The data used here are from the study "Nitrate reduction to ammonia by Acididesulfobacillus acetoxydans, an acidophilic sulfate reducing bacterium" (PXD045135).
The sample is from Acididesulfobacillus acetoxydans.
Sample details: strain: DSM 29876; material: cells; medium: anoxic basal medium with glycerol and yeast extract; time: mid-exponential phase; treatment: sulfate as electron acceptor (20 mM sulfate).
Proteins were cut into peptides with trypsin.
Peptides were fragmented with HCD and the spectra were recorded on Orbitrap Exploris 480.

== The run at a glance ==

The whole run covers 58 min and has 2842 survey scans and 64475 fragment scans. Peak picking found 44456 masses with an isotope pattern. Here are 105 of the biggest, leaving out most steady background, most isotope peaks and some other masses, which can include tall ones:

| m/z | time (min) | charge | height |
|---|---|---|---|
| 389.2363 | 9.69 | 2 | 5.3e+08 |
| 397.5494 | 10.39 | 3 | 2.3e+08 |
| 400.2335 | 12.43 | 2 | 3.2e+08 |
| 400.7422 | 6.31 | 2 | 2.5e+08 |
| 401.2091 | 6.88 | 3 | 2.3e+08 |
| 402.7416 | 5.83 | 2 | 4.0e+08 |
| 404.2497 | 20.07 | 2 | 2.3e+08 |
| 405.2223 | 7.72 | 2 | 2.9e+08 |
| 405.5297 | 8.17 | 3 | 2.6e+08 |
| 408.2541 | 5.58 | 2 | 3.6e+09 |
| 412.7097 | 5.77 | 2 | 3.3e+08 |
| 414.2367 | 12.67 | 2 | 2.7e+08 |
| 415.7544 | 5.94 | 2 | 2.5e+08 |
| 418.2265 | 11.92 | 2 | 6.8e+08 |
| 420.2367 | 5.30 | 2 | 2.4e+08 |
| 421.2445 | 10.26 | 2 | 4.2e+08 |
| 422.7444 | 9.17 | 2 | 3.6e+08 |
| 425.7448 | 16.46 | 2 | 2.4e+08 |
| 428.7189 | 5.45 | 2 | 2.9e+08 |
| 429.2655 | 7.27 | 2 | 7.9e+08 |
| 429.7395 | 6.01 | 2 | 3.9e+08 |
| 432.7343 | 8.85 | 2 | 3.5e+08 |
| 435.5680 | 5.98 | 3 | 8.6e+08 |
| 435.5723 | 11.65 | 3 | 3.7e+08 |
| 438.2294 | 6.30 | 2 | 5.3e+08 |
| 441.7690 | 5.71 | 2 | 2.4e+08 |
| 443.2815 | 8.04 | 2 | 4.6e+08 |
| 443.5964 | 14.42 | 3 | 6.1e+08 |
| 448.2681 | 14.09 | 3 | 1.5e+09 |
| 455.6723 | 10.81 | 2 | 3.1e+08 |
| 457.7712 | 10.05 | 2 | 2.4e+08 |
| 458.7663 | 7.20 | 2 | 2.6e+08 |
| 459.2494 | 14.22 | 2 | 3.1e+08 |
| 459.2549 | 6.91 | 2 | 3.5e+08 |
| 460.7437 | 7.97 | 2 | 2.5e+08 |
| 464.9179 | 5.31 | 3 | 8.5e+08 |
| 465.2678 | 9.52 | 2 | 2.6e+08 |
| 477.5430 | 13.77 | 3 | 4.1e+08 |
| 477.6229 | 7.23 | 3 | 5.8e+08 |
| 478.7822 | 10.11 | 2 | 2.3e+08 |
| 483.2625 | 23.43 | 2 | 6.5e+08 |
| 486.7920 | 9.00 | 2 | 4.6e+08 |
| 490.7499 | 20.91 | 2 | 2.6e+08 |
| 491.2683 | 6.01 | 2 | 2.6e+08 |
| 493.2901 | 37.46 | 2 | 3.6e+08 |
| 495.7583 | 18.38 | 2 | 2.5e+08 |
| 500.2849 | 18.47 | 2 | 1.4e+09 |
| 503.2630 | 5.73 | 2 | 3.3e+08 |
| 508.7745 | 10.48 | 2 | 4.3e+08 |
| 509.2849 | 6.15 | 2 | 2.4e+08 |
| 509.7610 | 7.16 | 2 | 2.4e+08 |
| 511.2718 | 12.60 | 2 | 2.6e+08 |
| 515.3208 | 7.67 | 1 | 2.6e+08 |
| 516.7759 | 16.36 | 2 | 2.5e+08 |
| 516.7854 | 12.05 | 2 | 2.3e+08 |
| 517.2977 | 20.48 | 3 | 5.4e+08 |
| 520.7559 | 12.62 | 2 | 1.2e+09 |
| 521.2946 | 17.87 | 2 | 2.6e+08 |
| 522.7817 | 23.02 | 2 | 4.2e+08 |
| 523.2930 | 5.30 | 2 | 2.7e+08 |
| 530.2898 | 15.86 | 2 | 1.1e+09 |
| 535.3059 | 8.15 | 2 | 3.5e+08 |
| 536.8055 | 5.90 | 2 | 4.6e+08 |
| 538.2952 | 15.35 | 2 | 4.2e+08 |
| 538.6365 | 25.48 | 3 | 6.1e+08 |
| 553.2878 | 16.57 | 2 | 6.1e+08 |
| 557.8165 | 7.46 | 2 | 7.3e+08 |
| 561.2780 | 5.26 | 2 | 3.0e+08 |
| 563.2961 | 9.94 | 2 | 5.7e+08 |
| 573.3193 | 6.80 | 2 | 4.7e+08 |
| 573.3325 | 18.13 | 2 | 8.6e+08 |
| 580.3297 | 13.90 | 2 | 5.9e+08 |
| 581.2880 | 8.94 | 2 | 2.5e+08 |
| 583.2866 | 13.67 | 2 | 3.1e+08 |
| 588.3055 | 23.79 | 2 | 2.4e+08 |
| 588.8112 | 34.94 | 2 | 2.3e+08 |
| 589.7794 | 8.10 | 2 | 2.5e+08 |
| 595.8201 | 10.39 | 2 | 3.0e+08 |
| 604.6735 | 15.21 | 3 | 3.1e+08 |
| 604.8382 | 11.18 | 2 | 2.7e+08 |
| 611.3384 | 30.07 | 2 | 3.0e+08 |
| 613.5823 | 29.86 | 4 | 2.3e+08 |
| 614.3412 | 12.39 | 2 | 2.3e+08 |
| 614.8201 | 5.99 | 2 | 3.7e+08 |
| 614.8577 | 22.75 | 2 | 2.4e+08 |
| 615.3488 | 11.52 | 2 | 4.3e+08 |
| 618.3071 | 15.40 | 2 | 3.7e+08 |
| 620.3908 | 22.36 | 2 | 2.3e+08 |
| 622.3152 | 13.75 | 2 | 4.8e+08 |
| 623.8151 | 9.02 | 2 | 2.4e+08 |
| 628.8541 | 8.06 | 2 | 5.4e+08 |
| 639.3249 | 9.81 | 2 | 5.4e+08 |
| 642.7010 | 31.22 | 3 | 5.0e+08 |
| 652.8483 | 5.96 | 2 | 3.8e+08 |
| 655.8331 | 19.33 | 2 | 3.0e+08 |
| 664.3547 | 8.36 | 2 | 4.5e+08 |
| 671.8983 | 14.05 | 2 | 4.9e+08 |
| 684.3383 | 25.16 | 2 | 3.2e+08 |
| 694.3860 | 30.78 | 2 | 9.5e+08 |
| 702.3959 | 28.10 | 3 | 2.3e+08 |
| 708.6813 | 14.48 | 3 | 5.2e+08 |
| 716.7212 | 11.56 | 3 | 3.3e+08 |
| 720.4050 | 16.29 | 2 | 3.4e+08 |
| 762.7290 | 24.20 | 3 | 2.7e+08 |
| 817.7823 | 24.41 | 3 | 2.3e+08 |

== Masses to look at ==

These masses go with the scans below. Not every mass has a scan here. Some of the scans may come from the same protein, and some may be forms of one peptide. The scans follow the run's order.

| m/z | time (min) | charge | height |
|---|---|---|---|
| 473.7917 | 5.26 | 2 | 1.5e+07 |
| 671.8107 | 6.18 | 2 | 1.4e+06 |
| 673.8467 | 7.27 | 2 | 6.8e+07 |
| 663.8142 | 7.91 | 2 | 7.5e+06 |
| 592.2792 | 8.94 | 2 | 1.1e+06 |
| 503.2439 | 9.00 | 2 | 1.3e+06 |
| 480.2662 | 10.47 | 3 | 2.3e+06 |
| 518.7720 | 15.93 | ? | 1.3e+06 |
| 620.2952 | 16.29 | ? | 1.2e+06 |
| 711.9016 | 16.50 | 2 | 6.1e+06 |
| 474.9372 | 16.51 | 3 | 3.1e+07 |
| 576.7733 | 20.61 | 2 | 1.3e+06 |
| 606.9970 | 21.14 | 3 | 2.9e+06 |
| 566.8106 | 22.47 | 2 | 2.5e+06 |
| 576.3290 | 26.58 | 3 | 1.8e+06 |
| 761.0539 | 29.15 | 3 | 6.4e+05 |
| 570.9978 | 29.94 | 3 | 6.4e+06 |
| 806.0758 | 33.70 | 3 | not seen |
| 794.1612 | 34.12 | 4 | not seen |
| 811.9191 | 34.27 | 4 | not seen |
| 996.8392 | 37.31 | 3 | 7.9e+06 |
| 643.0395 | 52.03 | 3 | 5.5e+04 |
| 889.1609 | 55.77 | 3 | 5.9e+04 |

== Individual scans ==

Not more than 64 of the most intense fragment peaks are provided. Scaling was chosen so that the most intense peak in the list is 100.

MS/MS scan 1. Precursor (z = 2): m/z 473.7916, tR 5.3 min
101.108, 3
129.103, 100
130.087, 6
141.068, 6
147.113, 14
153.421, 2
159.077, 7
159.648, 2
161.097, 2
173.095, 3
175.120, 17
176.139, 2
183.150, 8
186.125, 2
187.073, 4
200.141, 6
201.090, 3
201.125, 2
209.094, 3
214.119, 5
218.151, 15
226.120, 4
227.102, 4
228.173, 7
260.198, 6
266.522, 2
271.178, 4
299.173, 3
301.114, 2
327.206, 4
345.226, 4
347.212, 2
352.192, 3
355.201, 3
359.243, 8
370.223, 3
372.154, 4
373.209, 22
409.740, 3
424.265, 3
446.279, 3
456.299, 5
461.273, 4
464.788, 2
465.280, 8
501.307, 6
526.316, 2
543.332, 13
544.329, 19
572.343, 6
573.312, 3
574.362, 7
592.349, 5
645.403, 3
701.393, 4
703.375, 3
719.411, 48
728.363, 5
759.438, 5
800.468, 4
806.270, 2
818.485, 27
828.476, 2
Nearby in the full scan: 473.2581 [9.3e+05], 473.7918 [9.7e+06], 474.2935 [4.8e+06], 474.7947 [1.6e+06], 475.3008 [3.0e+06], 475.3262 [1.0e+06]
Assignment: KVFAKPEK (confidence 99%)
From: Ferritin- like diiron domain protein (DEACI_0923, A0A8S0WWG6)
Interpreted peaks:
147.113 y1
373.209 y3
501.307 y4
572.343 y5
719.411 y6
818.485 y7
409.740 y7++
228.173 b2
446.279 b4
800.468 b7
129.103 y1-H2O
130.087 y1-NH3
355.201 y3-H2O
701.393 y6-H2O
327.206 b6-H2O++
101.108 a1
464.788 precursor-H2O++
465.280 precursor-NH3++

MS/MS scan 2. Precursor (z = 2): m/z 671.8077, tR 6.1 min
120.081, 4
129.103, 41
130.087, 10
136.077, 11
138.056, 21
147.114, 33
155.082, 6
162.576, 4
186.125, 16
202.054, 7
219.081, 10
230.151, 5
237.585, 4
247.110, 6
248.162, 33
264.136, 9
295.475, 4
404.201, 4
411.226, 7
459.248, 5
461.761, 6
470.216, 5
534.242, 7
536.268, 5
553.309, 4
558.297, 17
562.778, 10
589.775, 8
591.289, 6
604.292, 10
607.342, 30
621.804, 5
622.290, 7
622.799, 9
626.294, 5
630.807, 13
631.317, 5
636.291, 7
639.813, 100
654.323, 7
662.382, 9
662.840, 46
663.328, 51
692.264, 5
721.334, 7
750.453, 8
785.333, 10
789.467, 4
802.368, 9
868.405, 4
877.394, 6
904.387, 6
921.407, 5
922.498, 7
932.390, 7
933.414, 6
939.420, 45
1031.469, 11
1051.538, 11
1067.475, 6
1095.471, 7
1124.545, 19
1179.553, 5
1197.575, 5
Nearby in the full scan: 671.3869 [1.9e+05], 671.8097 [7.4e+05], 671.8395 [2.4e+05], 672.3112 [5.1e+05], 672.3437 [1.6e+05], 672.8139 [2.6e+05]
Assignment: AM(+15.99)GKHEDFYTK (confidence 90%)
From: CoB--CoM heterodisulfide reductase iron-sulfur subunit A 2 (DEACI_0456, A0A8S0XUX4)
Interpreted peaks:
147.114 y1
248.162 y2
411.226 y3
558.297 y4
802.368 y6
939.420 y7
470.216 y7++
1124.545 y9
562.778 y9++
636.291 y10++
219.081 b2
404.201 b4
785.333 b7
932.390 b8
1095.471 b9
129.103 y1-H2O
130.087 y1-NH3
230.151 y2-H2O
921.407 y7-H2O
604.292 y10-CH4SO++
155.082 b2-CH4SO
721.334 b7-CH4SO
868.405 b8-CH4SO
1031.469 b9-CH4SO
1067.475 a9
639.813 precursor-CH4SO++
120.081 F immonium
136.077 Y immonium

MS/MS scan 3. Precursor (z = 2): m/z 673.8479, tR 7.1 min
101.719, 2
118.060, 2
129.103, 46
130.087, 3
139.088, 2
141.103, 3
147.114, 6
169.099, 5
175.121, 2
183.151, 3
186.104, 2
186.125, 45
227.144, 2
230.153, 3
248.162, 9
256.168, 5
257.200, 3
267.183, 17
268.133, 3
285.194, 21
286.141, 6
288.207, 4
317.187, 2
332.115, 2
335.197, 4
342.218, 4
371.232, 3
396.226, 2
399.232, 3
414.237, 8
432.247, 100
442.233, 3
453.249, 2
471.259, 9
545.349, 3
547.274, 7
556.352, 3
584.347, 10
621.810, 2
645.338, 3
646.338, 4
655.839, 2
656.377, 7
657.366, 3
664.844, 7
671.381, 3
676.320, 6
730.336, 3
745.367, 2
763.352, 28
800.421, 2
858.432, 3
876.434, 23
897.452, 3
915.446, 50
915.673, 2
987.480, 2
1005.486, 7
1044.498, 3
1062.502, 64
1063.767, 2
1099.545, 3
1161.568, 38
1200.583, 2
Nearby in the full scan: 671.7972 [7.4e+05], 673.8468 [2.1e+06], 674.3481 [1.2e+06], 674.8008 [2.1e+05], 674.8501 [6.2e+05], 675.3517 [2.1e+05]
Assignment: GKVGEISEDPSTK (confidence 99%)
From: CoB--CoM heterodisulfide reductase iron-sulfur subunit A 2 (DEACI_0456, A0A8S0XUX4)
Interpreted peaks:
147.114 y1
248.162 y2
335.197 y3
432.247 y4
547.274 y5
676.320 y6
763.352 y7
876.434 y8
1005.486 y9
1062.502 y10
1161.568 y11
645.338 y12++
186.125 b2
285.194 b3
342.218 b4
471.259 b5
584.347 b6
671.381 b7
800.421 b8
915.446 b9
1099.545 b11
1200.583 b12
129.103 y1-H2O
130.087 y1-NH3
230.153 y2-H2O
317.187 y3-H2O
414.237 y4-H2O
858.432 y8-H2O
987.480 y9-H2O
1044.498 y10-H2O
169.099 b2-NH3
267.183 b3-H2O
453.249 b5-H2O
257.200 a3
556.352 a6
664.844 precursor-H2O++
268.133 int(VGE-H2O)
286.141 int(VGE)

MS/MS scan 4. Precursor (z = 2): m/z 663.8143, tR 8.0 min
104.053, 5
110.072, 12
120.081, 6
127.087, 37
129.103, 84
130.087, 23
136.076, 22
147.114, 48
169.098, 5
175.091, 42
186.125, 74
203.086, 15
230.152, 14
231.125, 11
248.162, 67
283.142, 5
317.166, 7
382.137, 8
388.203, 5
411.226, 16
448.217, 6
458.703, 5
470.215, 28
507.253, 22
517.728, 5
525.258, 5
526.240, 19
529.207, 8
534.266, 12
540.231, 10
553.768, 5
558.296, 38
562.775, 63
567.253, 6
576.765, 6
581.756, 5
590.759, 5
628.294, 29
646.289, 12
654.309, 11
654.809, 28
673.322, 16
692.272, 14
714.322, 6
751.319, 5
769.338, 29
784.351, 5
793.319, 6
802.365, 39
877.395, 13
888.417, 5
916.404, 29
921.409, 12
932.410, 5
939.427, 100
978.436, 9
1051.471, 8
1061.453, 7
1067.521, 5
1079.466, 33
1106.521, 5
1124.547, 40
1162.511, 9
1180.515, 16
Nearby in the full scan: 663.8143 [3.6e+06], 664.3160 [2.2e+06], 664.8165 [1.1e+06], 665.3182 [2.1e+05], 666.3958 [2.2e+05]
Against scan 2, the neutral mass is about 15.99 Da lighter. Recurring here: that scan's y2, y3, y4, y6, y7, y7++, y9 and y9++. Moved by the same mass, divided by the ion's charge: scan 2's b7 to 769.338, b8 to 916.404, b9 to 1079.466, y10++ to 628.294.
Assignment: AMGKHEDFYTK (confidence 99%)
From: CoB--CoM heterodisulfide reductase iron-sulfur subunit A 2 (DEACI_0456, A0A8S0XUX4)
Interpreted peaks:
147.114 y1
248.162 y2
411.226 y3
558.296 y4
673.322 y5
802.365 y6
939.427 y7
470.215 y7++
1067.521 y8
534.266 y8++
1124.547 y9
562.775 y9++
628.294 y10++
203.086 b2
388.203 b4
525.258 b5
654.309 b6
769.338 b7
916.404 b8
458.703 b8++
1079.466 b9
540.231 b9++
1180.515 b10
590.759 b10++
129.103 y1-H2O
130.087 y1-NH3
230.152 y2-H2O
784.351 y6-H2O
921.409 y7-H2O
1106.521 y9-H2O
553.768 y9-H2O++
507.253 b5-H2O
751.319 b7-H2O
1061.453 b9-H2O
1162.511 b10-H2O
581.756 b10-H2O++
175.091 a2
1051.471 a9
654.809 precursor-H2O++
186.125 int(GK)
317.166 int(MGK)
382.137 int(HED)
529.207 int(HEDF)
104.053 M immonium
110.072 H immonium
120.081 F immonium
136.076 Y immonium

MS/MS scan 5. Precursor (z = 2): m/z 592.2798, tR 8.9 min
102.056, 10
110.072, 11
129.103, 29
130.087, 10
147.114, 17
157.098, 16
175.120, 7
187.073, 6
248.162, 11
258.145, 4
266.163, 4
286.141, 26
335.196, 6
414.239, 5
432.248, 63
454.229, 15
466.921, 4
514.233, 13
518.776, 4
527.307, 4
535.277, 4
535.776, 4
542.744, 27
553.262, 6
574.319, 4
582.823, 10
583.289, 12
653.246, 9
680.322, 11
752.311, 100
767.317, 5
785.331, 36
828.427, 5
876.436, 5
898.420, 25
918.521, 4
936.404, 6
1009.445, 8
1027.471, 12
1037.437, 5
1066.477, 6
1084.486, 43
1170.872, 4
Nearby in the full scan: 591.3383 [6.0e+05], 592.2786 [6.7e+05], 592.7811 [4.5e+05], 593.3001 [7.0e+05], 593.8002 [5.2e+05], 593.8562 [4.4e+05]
Relative to scan 3, the neutral mass is about 163.14 Da lighter. Recurring here: scan 3's y1, y2, y3 and y4. Shifted by that mass: that scan's b9 to 752.311 (b7 here), b11 to 936.404 (b9 here), b12 to 1037.437 (b10 here).
Assignment: VGEISEDPSTK, carrying a sodium ion in place of a proton (+21.982 Da) at an undetermined site (confidence 90%)
From: CoB--CoM heterodisulfide reductase iron-sulfur subunit A 2 (DEACI_0456, A0A8S0XUX4)
Interpreted peaks:
147.114 y1
248.162 y2
335.196 y3
432.248 y4
785.331 y7
898.420 y8
1027.471 y9
514.233 y9++
1084.486 y10
542.744 y10++
157.098 b2
286.141 b3
752.311 b7
936.404 b9
1037.437 b10
130.087 y1-NH3
414.239 y4-H2O
767.317 y7-H2O
1009.445 y9-H2O
1066.477 y10-H2O
129.103 a2
258.145 a3
187.073 int(GE)
102.056 E immonium

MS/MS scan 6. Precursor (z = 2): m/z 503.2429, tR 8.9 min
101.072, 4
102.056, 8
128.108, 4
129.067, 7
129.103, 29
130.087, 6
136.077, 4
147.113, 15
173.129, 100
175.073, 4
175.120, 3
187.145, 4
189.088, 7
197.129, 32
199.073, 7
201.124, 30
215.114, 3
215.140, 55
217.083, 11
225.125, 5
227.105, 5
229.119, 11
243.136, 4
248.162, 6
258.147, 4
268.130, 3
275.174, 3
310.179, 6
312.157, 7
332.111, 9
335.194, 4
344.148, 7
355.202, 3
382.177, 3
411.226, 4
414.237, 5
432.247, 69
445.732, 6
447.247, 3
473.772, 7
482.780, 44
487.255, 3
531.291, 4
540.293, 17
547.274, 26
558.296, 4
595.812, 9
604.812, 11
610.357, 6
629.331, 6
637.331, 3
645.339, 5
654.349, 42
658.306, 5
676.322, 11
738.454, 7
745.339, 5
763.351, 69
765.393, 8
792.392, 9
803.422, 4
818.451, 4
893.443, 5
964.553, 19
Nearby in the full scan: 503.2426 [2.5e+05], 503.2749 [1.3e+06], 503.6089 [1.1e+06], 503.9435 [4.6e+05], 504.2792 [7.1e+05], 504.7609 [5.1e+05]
Relative to scan 3, the neutral mass is about 341.21 Da lighter. Shared peaks include that scan's y1, y2, y3, y4, y5, y6 and y7. Shifted by that mass: scan 3's b6 to 243.136 (b2 here).
Assignment: EISEDPSTK (confidence 99%)
From: CoB--CoM heterodisulfide reductase iron-sulfur subunit A 2 (DEACI_0456, A0A8S0XUX4)
Interpreted peaks:
147.113 y1
248.162 y2
335.194 y3
432.247 y4
547.274 y5
676.322 y6
763.351 y7
382.177 y7++
243.136 b2
129.103 y1-H2O
130.087 y1-NH3
414.237 y4-H2O
658.306 y6-H2O
745.339 y7-H2O
225.125 b2-H2O
312.157 b3-H2O
102.056 a1
215.140 a2
332.111 int(SED)

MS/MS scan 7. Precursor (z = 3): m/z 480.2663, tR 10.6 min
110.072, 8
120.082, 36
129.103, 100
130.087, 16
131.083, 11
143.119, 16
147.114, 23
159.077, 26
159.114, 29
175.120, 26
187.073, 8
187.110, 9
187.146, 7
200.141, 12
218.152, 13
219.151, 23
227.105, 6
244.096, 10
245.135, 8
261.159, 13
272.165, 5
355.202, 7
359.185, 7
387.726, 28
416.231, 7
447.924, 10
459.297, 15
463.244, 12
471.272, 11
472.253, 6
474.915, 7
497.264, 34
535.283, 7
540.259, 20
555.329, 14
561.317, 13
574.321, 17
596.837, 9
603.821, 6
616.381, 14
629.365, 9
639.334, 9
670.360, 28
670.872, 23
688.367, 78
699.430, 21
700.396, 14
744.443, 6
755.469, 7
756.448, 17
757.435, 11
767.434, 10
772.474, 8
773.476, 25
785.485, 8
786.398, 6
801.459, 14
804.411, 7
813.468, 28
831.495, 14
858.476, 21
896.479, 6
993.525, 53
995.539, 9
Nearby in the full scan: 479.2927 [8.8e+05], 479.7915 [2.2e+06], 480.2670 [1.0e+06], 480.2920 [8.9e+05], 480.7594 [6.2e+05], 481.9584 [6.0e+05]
Assignment: VFAKPEKVYW(+15.99)R (confidence 75%) / something unlisted (confidence 25%)
From: Ferritin- like diiron domain protein (DEACI_0923, A0A8S0WWG6), if the peptide is right
Interpreted peaks:
175.120 y1
540.259 y3
639.334 y4
767.434 y5
896.479 y6
993.525 y7
497.264 y7++
561.317 y8++
596.837 y9++
670.360 y10++
272.165 b5++
359.185 y2-H2O
219.151 a2
355.202 int(KPE)
120.082 F immonium

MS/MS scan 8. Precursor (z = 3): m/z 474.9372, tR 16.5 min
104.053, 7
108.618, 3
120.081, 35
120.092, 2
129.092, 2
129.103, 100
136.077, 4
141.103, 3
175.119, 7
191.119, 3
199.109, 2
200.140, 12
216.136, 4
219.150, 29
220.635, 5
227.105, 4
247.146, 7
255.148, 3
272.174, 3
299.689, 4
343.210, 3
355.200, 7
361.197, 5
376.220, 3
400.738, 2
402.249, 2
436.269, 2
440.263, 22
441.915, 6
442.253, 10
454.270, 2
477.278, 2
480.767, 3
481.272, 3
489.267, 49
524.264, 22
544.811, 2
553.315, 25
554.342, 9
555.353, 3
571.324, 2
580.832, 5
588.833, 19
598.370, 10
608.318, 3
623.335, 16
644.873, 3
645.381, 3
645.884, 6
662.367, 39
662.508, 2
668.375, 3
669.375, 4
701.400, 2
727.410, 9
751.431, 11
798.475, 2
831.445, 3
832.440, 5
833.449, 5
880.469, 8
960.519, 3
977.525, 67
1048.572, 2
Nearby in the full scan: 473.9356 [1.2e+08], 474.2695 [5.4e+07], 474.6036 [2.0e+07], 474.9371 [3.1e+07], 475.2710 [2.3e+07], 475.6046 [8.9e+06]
Assignment: VFAKPEKVYWR (confidence 99%)
From: Ferritin- like diiron domain protein (DEACI_0923, A0A8S0WWG6)
Interpreted peaks:
175.119 y1
361.197 y2
524.264 y3
623.335 y4
751.431 y5
376.220 y5++
880.469 y6
977.525 y7
489.267 y7++
553.315 y8++
588.833 y9++
662.367 y10++
441.915 y10+++
247.146 b2
272.174 b5++
400.738 b7++
219.150 a2
199.109 int(PE-CO)
200.140 int(AK)
227.105 int(PE)
355.200 int(KPE)
454.270 int(PEKV)
120.081 F immonium
136.077 Y immonium
442.253 y10+++ iso1
Looks chimeric with: MKISKYDLPAPR [z=3] - y3 343.210, y4 440.263, y6 668.375, y7 831.445

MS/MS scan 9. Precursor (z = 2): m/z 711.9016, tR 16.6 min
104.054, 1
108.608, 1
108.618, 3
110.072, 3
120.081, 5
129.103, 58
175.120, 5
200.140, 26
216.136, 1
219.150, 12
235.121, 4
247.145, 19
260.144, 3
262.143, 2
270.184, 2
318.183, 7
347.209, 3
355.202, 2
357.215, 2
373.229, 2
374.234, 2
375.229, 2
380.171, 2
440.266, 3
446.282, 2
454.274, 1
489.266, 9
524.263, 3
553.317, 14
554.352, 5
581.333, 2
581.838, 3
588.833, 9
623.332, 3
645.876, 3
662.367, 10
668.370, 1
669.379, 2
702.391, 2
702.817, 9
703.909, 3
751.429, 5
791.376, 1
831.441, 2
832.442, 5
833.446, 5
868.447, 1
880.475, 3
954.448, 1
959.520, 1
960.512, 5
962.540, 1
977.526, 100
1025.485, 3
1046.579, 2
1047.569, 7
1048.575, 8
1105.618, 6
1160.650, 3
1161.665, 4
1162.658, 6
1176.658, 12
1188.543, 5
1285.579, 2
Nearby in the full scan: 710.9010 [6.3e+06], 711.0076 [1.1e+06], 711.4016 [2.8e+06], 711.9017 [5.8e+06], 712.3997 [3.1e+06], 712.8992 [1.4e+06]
Same neutral mass as scan 8, in a different charge state and at about the same time. Shared peaks include scan 8's y4, y5, y6, y7, y7++, y8++, y9++ and y10++.
Assignment: VFAKPEKVYWR (confidence 99%)
From: Ferritin- like diiron domain protein (DEACI_0923, A0A8S0WWG6)
Interpreted peaks:
175.120 y1
524.263 y3
623.332 y4
751.429 y5
880.475 y6
977.526 y7
489.266 y7++
1105.618 y8
553.317 y8++
1176.658 y9
588.833 y9++
662.367 y10++
247.145 b2
318.183 b3
446.282 b4
959.520 y7-H2O
219.150 a2
200.140 int(AK)
347.209 int(FAK)
355.202 int(KPE)
357.215 int(EKV)
120.081 F immonium

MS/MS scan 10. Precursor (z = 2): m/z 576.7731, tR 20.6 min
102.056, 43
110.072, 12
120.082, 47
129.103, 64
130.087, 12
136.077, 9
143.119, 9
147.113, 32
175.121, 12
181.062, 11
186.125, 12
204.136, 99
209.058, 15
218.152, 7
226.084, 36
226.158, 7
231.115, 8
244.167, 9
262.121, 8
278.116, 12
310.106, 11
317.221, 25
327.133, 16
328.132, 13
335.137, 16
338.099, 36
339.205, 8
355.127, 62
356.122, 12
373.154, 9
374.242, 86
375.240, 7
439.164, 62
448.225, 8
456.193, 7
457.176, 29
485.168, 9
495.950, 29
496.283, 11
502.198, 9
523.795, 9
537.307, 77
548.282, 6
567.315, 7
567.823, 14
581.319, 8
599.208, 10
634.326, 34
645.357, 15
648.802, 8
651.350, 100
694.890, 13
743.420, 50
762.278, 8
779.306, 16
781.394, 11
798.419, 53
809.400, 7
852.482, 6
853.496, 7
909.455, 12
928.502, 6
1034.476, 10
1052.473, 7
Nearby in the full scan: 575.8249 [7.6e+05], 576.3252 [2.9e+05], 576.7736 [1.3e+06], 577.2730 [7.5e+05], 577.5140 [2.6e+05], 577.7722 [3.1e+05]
Assignment: (-18.01)-ENEFNYGLGK (confidence 75%) / something unlisted (confidence 25%)
From: CoB--CoM heterodisulfide reductase iron-sulfur subunit A 2 (DEACI_0456, A0A8S0XUX4), if the peptide is right
Interpreted peaks:
147.113 y1
204.136 y2
317.221 y3
374.242 y4
537.307 y5
651.350 y6
798.419 y7
226.084 b2
355.127 b3
502.198 b4
779.306 b6
129.103 y1-H2O
130.087 y1-NH3
186.125 y2-H2O
634.326 y6-NH3
781.394 y7-NH3
909.455 y8-H2O
209.058 b2-NH3
338.099 b3-NH3
485.168 b4-NH3
599.208 b5-NH3
762.278 b6-NH3
327.133 a3
262.121 int(FN)
278.116 int(NY)
335.137 int(NYG)
448.225 int(NYGL)
102.056 E immonium
120.082 F immonium
136.077 Y immonium

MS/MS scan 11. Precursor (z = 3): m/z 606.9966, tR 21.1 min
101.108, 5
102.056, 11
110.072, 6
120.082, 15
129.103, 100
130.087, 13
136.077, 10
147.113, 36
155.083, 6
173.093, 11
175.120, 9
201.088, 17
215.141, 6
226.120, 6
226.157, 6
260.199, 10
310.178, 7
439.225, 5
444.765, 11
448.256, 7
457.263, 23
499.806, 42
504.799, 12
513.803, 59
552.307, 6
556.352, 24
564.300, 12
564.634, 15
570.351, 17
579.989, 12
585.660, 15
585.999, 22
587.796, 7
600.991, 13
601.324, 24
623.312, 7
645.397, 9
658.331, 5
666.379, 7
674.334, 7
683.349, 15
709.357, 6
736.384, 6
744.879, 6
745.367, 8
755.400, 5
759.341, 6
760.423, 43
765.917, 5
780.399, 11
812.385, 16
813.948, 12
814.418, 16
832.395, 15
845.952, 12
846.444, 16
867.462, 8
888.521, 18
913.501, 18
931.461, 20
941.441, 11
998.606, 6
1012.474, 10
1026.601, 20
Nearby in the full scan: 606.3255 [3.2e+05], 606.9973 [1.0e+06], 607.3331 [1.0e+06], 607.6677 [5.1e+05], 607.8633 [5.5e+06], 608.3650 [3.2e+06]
Assignment: KPM(+15.99)DVASSVKDATAAALK (confidence 99%)
From: CoB--CoM heterodisulfide reductase iron-sulfur subunit A 2 (DEACI_0456, A0A8S0XUX4)
Interpreted peaks:
147.113 y1
260.199 y2
645.397 y7
760.423 y8
888.521 y9
444.765 y9++
666.379 y14++
845.952 y17++
564.300 y17+++
226.157 b2
658.331 b6
745.367 b7
832.395 b8
931.461 b9
587.796 b11++
623.312 b12++
709.357 b14++
744.879 b15++
780.399 b16++
129.103 y1-H2O
130.087 y1-NH3
556.352 y6-H2O
813.948 y17-CH4SO++
867.462 b9-CH4SO
101.108 a1
585.660 precursor-CH4SO+++
600.991 precursor-H2O+++
601.324 precursor-NH3+++
564.634 y17+++ iso1
585.999 precursor-CH4SO+++ iso1

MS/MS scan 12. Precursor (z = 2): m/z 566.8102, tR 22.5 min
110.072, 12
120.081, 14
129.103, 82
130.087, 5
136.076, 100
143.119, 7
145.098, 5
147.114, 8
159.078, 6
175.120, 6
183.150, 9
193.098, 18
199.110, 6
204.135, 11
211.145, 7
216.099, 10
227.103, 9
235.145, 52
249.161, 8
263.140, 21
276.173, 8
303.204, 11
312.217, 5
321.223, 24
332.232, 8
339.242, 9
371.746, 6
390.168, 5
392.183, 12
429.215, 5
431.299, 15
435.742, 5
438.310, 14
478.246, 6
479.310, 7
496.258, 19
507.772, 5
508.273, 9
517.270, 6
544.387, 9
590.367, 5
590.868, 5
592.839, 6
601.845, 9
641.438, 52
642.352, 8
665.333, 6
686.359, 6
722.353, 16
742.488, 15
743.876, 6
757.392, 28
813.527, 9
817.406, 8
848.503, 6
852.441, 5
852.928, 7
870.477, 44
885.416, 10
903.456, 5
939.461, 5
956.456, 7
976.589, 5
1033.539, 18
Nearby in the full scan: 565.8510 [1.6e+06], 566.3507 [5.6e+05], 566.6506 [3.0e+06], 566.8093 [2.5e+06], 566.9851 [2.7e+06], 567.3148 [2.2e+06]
Assignment: VYLDYFKGK (confidence 99%)
From: Methionine biosynthesis MetW (DEACI_0197, A0A8S0WVG6)
Interpreted peaks:
147.114 y1
204.135 y2
332.232 y3
757.392 y6
870.477 y7
435.742 y7++
1033.539 y8
517.270 y8++
263.140 b2
129.103 y1-H2O
130.087 y1-NH3
508.273 y8-H2O++
235.145 a2
392.183 int(YLD)
120.081 F immonium
136.076 Y immonium
Looks chimeric with: GYKFPEYATPIKVGK [z=3] - y3 303.204, y4 431.299, b4 496.258, y5 544.387, y6 641.438, b6 722.353, y7 742.488, y8 813.527, b7 885.416, b8 956.456, y9 976.589

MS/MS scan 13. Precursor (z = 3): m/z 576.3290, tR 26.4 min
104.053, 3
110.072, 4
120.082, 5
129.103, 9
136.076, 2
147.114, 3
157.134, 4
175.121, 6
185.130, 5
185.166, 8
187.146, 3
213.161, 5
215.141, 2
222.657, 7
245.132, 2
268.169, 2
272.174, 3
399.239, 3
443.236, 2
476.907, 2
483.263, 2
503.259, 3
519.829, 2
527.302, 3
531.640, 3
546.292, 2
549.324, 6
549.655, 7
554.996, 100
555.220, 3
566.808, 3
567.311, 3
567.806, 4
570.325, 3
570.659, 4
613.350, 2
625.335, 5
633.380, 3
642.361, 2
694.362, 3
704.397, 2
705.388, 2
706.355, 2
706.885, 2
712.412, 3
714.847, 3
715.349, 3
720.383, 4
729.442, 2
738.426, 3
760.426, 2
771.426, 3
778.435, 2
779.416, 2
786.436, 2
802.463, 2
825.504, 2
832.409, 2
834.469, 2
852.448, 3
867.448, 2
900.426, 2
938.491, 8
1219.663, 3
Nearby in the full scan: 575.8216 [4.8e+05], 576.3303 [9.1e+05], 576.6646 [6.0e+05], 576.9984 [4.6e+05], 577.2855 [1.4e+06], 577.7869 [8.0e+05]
Assignment: RLEPELM(+15.99)LVADRLR (confidence 99%)
From: Methionine biosynthesis MetW (DEACI_0197, A0A8S0WVG6)
Interpreted peaks:
175.121 y1
222.657 y3++
729.442 y6
399.239 b3
625.335 b5
738.426 b6
443.236 b7++
720.383 b12++
613.350 y5-NH3
712.412 y6-NH3
825.504 y7-NH3
867.448 b7-H2O
554.996 precursor-CH4SO+++
570.325 precursor-H2O+++
570.659 precursor-NH3+++
104.053 M immonium

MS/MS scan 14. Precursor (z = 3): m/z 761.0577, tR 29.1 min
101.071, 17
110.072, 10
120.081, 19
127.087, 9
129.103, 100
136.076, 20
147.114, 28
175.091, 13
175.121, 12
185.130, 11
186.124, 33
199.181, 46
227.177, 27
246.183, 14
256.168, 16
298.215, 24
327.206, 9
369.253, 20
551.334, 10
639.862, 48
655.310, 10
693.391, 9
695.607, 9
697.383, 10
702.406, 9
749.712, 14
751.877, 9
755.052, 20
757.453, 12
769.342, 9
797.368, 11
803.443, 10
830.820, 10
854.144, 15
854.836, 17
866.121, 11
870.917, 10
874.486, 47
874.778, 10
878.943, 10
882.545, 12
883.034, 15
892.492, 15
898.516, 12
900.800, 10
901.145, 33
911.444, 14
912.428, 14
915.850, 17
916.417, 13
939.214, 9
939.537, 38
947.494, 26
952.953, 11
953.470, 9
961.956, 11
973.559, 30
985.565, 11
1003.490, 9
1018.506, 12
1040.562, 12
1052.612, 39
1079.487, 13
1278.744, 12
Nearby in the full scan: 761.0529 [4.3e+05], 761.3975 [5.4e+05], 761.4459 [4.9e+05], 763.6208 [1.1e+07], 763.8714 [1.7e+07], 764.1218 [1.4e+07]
Compared with scan 4, the neutral mass is about 954.54 Da heavier. The peaks in common include that scan's b7, b8, b9 and y1. Moved by the same mass, divided by the ion's charge: scan 4's y7++ to 947.494 (y16++ here).
Assignment: AMGKHEDFYTKVADDITLVK (confidence 99%)
From: CoB--CoM heterodisulfide reductase iron-sulfur subunit A 2 (DEACI_0456, A0A8S0XUX4)
Interpreted peaks:
147.114 y1
246.183 y2
803.443 y7
874.486 y8
973.559 y9
551.334 y10++
878.943 y15++
947.494 y16++
769.342 b7
916.417 b8
1079.487 b9
797.368 b14++
911.444 b16++
961.956 b17++
1018.506 b18++
129.103 y1-H2O
952.953 b17-H2O++
175.091 a2
755.052 precursor-H2O+++
110.072 H immonium
120.081 F immonium
136.076 Y immonium

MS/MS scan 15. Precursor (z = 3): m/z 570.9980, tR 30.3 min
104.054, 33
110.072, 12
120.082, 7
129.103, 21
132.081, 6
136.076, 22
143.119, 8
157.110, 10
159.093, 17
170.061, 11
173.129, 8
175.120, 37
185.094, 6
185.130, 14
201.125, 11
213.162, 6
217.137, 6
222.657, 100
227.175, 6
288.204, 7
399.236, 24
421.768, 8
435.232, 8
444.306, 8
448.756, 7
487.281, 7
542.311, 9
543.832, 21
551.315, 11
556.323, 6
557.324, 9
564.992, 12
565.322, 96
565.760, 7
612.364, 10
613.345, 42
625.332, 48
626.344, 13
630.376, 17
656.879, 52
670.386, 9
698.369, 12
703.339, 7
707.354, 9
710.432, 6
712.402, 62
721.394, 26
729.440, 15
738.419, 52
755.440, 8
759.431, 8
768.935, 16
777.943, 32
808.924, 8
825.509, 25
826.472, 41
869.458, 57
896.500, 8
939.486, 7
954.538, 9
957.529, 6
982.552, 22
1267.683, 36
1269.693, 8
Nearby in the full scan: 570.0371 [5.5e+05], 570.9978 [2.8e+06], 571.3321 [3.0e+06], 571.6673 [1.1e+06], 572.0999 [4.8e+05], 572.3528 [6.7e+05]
Against scan 13, this peptide measures about 15.99 Da lighter. Recurring here: scan 13's b3, b5, b6, y1, y3++ and y6. Moved by the same mass, divided by the ion's charge: scan 13's b7++ to 435.232, b12++ to 712.402.
Assignment: RLEPELMLVADRLR (confidence 99%)
From: Methionine biosynthesis MetW (DEACI_0197, A0A8S0WVG6)
Interpreted peaks:
175.120 y1
288.204 y2
444.306 y3
222.657 y3++
630.376 y5
729.440 y6
421.768 y7++
487.281 y8++
543.832 y9++
656.879 y11++
721.394 y12++
777.943 y13++
399.236 b3
625.332 b5
738.419 b6
869.458 b7
435.232 b7++
982.552 b8
1267.683 b11
712.402 b12++
768.935 b13++
157.110 y1-H2O
542.311 y4-NH3
612.364 y5-H2O
613.345 y5-NH3
825.509 y7-NH3
564.992 precursor-H2O+++
565.322 precursor-NH3+++
213.162 int(LV)
104.054 M immonium

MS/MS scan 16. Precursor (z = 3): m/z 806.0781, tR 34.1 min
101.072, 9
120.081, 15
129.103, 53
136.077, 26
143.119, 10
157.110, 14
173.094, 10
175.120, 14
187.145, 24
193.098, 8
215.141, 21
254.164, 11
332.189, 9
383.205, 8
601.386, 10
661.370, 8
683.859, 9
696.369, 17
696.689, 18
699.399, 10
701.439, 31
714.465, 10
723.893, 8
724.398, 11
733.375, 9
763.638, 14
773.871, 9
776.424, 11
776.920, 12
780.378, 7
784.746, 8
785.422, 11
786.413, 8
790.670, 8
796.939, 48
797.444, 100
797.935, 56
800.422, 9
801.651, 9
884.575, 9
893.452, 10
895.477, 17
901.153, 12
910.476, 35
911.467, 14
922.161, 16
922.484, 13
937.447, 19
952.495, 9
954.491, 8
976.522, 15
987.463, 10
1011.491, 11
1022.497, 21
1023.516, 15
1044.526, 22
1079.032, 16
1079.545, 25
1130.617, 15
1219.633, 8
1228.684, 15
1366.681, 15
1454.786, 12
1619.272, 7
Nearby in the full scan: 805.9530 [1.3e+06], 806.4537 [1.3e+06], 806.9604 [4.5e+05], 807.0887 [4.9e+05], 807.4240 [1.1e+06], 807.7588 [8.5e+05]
Assignment: MKIAVSSTGTTLESTMDQRFGR (confidence 90%)
From: Dinitrogenase iron-molybdenum cofactor (DEACI_4120, A0A8S0Y0M5)
Interpreted peaks:
175.120 y1
332.189 y5++
937.447 y17++
1022.497 y19++
1079.032 y20++
976.522 b10
157.110 y1-H2O
699.399 b7-H2O
101.072 Q immonium
120.081 F immonium

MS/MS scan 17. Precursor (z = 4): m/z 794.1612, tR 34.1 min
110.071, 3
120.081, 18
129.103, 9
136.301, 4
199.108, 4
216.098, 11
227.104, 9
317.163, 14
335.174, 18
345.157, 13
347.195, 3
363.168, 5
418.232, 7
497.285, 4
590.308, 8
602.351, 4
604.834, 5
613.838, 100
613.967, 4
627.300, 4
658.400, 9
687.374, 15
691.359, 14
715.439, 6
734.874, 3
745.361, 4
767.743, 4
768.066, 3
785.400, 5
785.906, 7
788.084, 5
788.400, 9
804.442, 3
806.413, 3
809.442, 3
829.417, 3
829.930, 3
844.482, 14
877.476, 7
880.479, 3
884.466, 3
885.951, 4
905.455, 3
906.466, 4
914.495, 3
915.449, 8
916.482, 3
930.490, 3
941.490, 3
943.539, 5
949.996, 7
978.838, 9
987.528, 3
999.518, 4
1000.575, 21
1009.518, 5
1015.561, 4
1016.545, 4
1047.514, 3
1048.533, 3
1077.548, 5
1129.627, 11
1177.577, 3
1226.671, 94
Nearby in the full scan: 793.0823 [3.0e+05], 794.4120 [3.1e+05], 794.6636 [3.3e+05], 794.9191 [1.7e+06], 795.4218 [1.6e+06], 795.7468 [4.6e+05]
Assignment: GKVGEISEDPSTKDLTLQVEDQLTGNIMR (confidence 90%)
From: CoB--CoM heterodisulfide reductase iron-sulfur subunit A 2 (DEACI_0456, A0A8S0XUX4)
Interpreted peaks:
590.308 y5
691.359 y6
804.442 y7
1047.514 y9
987.528 y17++
915.449 b9
829.417 b16++
885.951 b17++
949.996 b18++
999.518 b19++
914.495 y8-H2O
941.490 b18-NH3++
Looks chimeric with: AGSFPEGVELAIAEAK [z=2] - b3 216.098, y3 347.195, b4 363.168, y4 418.232, y6 602.351, y7 715.439, y8 844.482, y10 1000.575, y12 1226.671

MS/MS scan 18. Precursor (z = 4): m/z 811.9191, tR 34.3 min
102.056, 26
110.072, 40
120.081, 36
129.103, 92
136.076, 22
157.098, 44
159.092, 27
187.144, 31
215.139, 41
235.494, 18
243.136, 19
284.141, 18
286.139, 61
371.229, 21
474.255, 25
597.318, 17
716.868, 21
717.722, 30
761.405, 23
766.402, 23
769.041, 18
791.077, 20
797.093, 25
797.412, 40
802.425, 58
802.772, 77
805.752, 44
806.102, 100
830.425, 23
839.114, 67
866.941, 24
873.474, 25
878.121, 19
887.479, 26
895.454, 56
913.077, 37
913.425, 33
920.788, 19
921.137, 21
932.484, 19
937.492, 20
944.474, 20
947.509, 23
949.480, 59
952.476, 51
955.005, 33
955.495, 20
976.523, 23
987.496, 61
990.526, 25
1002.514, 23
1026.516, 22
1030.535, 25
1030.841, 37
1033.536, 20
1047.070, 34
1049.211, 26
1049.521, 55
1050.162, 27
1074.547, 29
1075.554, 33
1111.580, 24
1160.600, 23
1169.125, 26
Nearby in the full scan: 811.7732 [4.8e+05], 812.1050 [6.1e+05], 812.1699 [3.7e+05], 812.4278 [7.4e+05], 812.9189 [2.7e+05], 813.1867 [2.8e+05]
Assignment: VGEISEDPSTKDLTLQVEDQLTGNIMRQK (confidence 90%)
From: CoB--CoM heterodisulfide reductase iron-sulfur subunit A 2 (DEACI_0456, A0A8S0XUX4)
Interpreted peaks:
947.509 y8
474.255 y8++
716.868 y12++
766.402 y13++
830.425 y14++
937.492 y16++
839.114 y22+++
949.480 y25+++
1049.211 y28+++
157.098 b2
286.139 b3
1033.536 b28+++
129.103 a2
102.056 E immonium

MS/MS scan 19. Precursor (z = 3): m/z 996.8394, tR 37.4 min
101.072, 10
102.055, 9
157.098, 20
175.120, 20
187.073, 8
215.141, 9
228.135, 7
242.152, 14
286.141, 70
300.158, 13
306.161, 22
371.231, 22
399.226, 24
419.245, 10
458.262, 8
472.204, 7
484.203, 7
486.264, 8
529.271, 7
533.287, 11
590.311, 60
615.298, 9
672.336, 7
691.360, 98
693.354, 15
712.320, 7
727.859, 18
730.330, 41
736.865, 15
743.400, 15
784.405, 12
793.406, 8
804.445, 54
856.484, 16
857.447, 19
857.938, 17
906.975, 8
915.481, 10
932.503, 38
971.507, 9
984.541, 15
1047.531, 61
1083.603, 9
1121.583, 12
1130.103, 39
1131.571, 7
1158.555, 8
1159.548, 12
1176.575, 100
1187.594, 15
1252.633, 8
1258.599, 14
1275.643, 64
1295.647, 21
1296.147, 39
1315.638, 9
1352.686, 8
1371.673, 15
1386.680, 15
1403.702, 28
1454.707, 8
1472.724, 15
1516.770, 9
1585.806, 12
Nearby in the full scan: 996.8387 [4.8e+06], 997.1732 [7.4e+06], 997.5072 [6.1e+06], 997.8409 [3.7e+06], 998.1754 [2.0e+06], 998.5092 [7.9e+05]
Against scan 17, this peptide measures about 185.12 Da lighter. The peaks in common include that scan's y5, y6, y7 and y9. Shifted by that mass, divided by the ion's charge: scan 17's b9 to 730.330 (b7 here), b16++ to 736.865 (b14++ here), b17++ to 793.406 (b15++ here), b19++ to 906.975 (b17++ here).
Assignment: VGEISEDPSTKDLTLQVEDQLTGNIMR (confidence 99%)
From: CoB--CoM heterodisulfide reductase iron-sulfur subunit A 2 (DEACI_0456, A0A8S0XUX4)
Interpreted peaks:
175.120 y1
306.161 y2
419.245 y3
533.287 y4
590.311 y5
691.360 y6
804.445 y7
932.503 y8
1047.531 y9
1176.575 y10
1275.643 y11
1403.702 y12
1130.103 y20++
1295.647 y23++
157.098 b2
286.141 b3
399.226 b4
615.298 b6
730.330 b7
1371.673 b13
1472.724 b14
736.865 b14++
1585.806 b15
793.406 b15++
906.975 b17++
915.481 y8-NH3
1158.555 y10-H2O
1159.548 y10-NH3
1386.680 y12-NH3
693.354 y12-H2O++
1121.583 y20-NH3++
712.320 b7-H2O
1454.707 b14-H2O
727.859 b14-H2O++
784.405 b15-H2O++
371.231 a4
187.073 int(GE)
215.141 int(LT)
228.135 int(QV)
242.152 int(LQ)
300.158 int(GEI)
458.262 int(TKDL)
472.204 int(QVED)
101.072 Q immonium
102.055 E immonium
1296.147 y23++ iso1

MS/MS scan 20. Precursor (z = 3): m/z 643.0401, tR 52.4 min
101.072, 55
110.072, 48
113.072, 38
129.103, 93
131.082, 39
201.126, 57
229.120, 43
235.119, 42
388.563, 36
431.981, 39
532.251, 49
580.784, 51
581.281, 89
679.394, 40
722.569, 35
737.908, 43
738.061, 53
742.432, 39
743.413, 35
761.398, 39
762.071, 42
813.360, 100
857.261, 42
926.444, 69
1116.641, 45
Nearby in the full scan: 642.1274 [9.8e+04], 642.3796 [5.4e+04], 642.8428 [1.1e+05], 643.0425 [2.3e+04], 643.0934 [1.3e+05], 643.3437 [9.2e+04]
Assignment: unidentified

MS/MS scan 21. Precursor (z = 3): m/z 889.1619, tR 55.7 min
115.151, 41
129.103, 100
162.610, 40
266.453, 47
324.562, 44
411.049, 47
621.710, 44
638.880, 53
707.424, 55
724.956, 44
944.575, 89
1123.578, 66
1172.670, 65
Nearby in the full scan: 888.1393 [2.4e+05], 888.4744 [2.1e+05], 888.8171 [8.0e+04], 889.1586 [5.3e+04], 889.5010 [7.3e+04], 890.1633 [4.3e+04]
Assignment: IRIFTLAEVEKIEGAEGDFTVTVK (confidence 60%) / something unlisted (confidence 40%)
From: CoB--CoM heterodisulfide reductase iron-sulfur subunit A 2 (DEACI_0456, A0A8S0XUX4), if the peptide is right
Interpreted peaks:
1123.578 y11
944.575 b8
1172.670 b10
707.424 b12++
129.103 y1-H2O

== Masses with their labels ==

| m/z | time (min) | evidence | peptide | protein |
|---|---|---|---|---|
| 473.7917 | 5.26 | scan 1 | KVFAKPEK | Ferritin- like diiron domain protein (A0A8S0WWG6) |
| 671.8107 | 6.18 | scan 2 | AM(+15.99)GKHEDFYTK | CoB--CoM heterodisulfide reductase iron-sulfur subunit A 2 (A0A8S0XUX4) |
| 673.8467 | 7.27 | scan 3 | GKVGEISEDPSTK | CoB--CoM heterodisulfide reductase iron-sulfur subunit A 2 (A0A8S0XUX4) |
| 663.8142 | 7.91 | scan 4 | AMGKHEDFYTK | CoB--CoM heterodisulfide reductase iron-sulfur subunit A 2 (A0A8S0XUX4) |
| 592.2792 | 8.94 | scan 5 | VGEISEDPSTK with a sodium ion in place of a proton (+21.982 Da); the site is not settled | CoB--CoM heterodisulfide reductase iron-sulfur subunit A 2 (A0A8S0XUX4) |
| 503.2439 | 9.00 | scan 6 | EISEDPSTK | CoB--CoM heterodisulfide reductase iron-sulfur subunit A 2 (A0A8S0XUX4) |
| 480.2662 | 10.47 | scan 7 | VFAKPEKVYW(+15.99)R (uncertain) | Ferritin- like diiron domain protein (A0A8S0WWG6), if the peptide is right |
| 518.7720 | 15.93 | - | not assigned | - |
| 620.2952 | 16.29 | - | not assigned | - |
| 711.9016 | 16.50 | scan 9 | VFAKPEKVYWR | Ferritin- like diiron domain protein (A0A8S0WWG6) |
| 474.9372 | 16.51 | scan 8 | VFAKPEKVYWR | Ferritin- like diiron domain protein (A0A8S0WWG6) |
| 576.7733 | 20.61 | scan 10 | (-18.01)-ENEFNYGLGK (uncertain) | CoB--CoM heterodisulfide reductase iron-sulfur subunit A 2 (A0A8S0XUX4), if the peptide is right |
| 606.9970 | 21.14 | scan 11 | KPM(+15.99)DVASSVKDATAAALK | CoB--CoM heterodisulfide reductase iron-sulfur subunit A 2 (A0A8S0XUX4) |
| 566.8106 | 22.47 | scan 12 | VYLDYFKGK | Methionine biosynthesis MetW (A0A8S0WVG6) |
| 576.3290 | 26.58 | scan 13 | RLEPELM(+15.99)LVADRLR | Methionine biosynthesis MetW (A0A8S0WVG6) |
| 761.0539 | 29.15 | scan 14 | AMGKHEDFYTKVADDITLVK | CoB--CoM heterodisulfide reductase iron-sulfur subunit A 2 (A0A8S0XUX4) |
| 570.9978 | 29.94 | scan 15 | RLEPELMLVADRLR | Methionine biosynthesis MetW (A0A8S0WVG6) |
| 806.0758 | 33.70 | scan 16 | MKIAVSSTGTTLESTMDQRFGR | Dinitrogenase iron-molybdenum cofactor (A0A8S0Y0M5) |
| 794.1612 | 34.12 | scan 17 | GKVGEISEDPSTKDLTLQVEDQLTGNIMR | CoB--CoM heterodisulfide reductase iron-sulfur subunit A 2 (A0A8S0XUX4) |
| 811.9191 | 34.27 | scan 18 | VGEISEDPSTKDLTLQVEDQLTGNIMRQK | CoB--CoM heterodisulfide reductase iron-sulfur subunit A 2 (A0A8S0XUX4) |
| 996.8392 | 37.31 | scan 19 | VGEISEDPSTKDLTLQVEDQLTGNIMR | CoB--CoM heterodisulfide reductase iron-sulfur subunit A 2 (A0A8S0XUX4) |
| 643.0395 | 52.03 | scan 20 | not assigned | - |
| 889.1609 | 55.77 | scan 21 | IRIFTLAEVEKIEGAEGDFTVTVK (uncertain) | CoB--CoM heterodisulfide reductase iron-sulfur subunit A 2 (A0A8S0XUX4), if the peptide is right |

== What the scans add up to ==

- Scans 1, 8 and 9: 2 peptides of Ferritin- like diiron domain protein (DEACI_0923, A0A8S0WWG6). These scans cover residues 132-143 of its 177 residues. Scan 7 may belong here too.
- Scans 2, 3, 4, 5, 6, 11, 14, 17, 18 and 19: 9 peptides of CoB--CoM heterodisulfide reductase iron-sulfur subunit A 2 (DEACI_0456, A0A8S0XUX4). These scans cover residues 292-342 and 390-407 of its 419 residues. Scans 10 and 21 may belong here too.
- Scans 12, 13 and 15: 2 peptides of Methionine biosynthesis MetW (DEACI_0197, A0A8S0WVG6). These scans cover residues 246-259 and 314-322 of its 518 residues.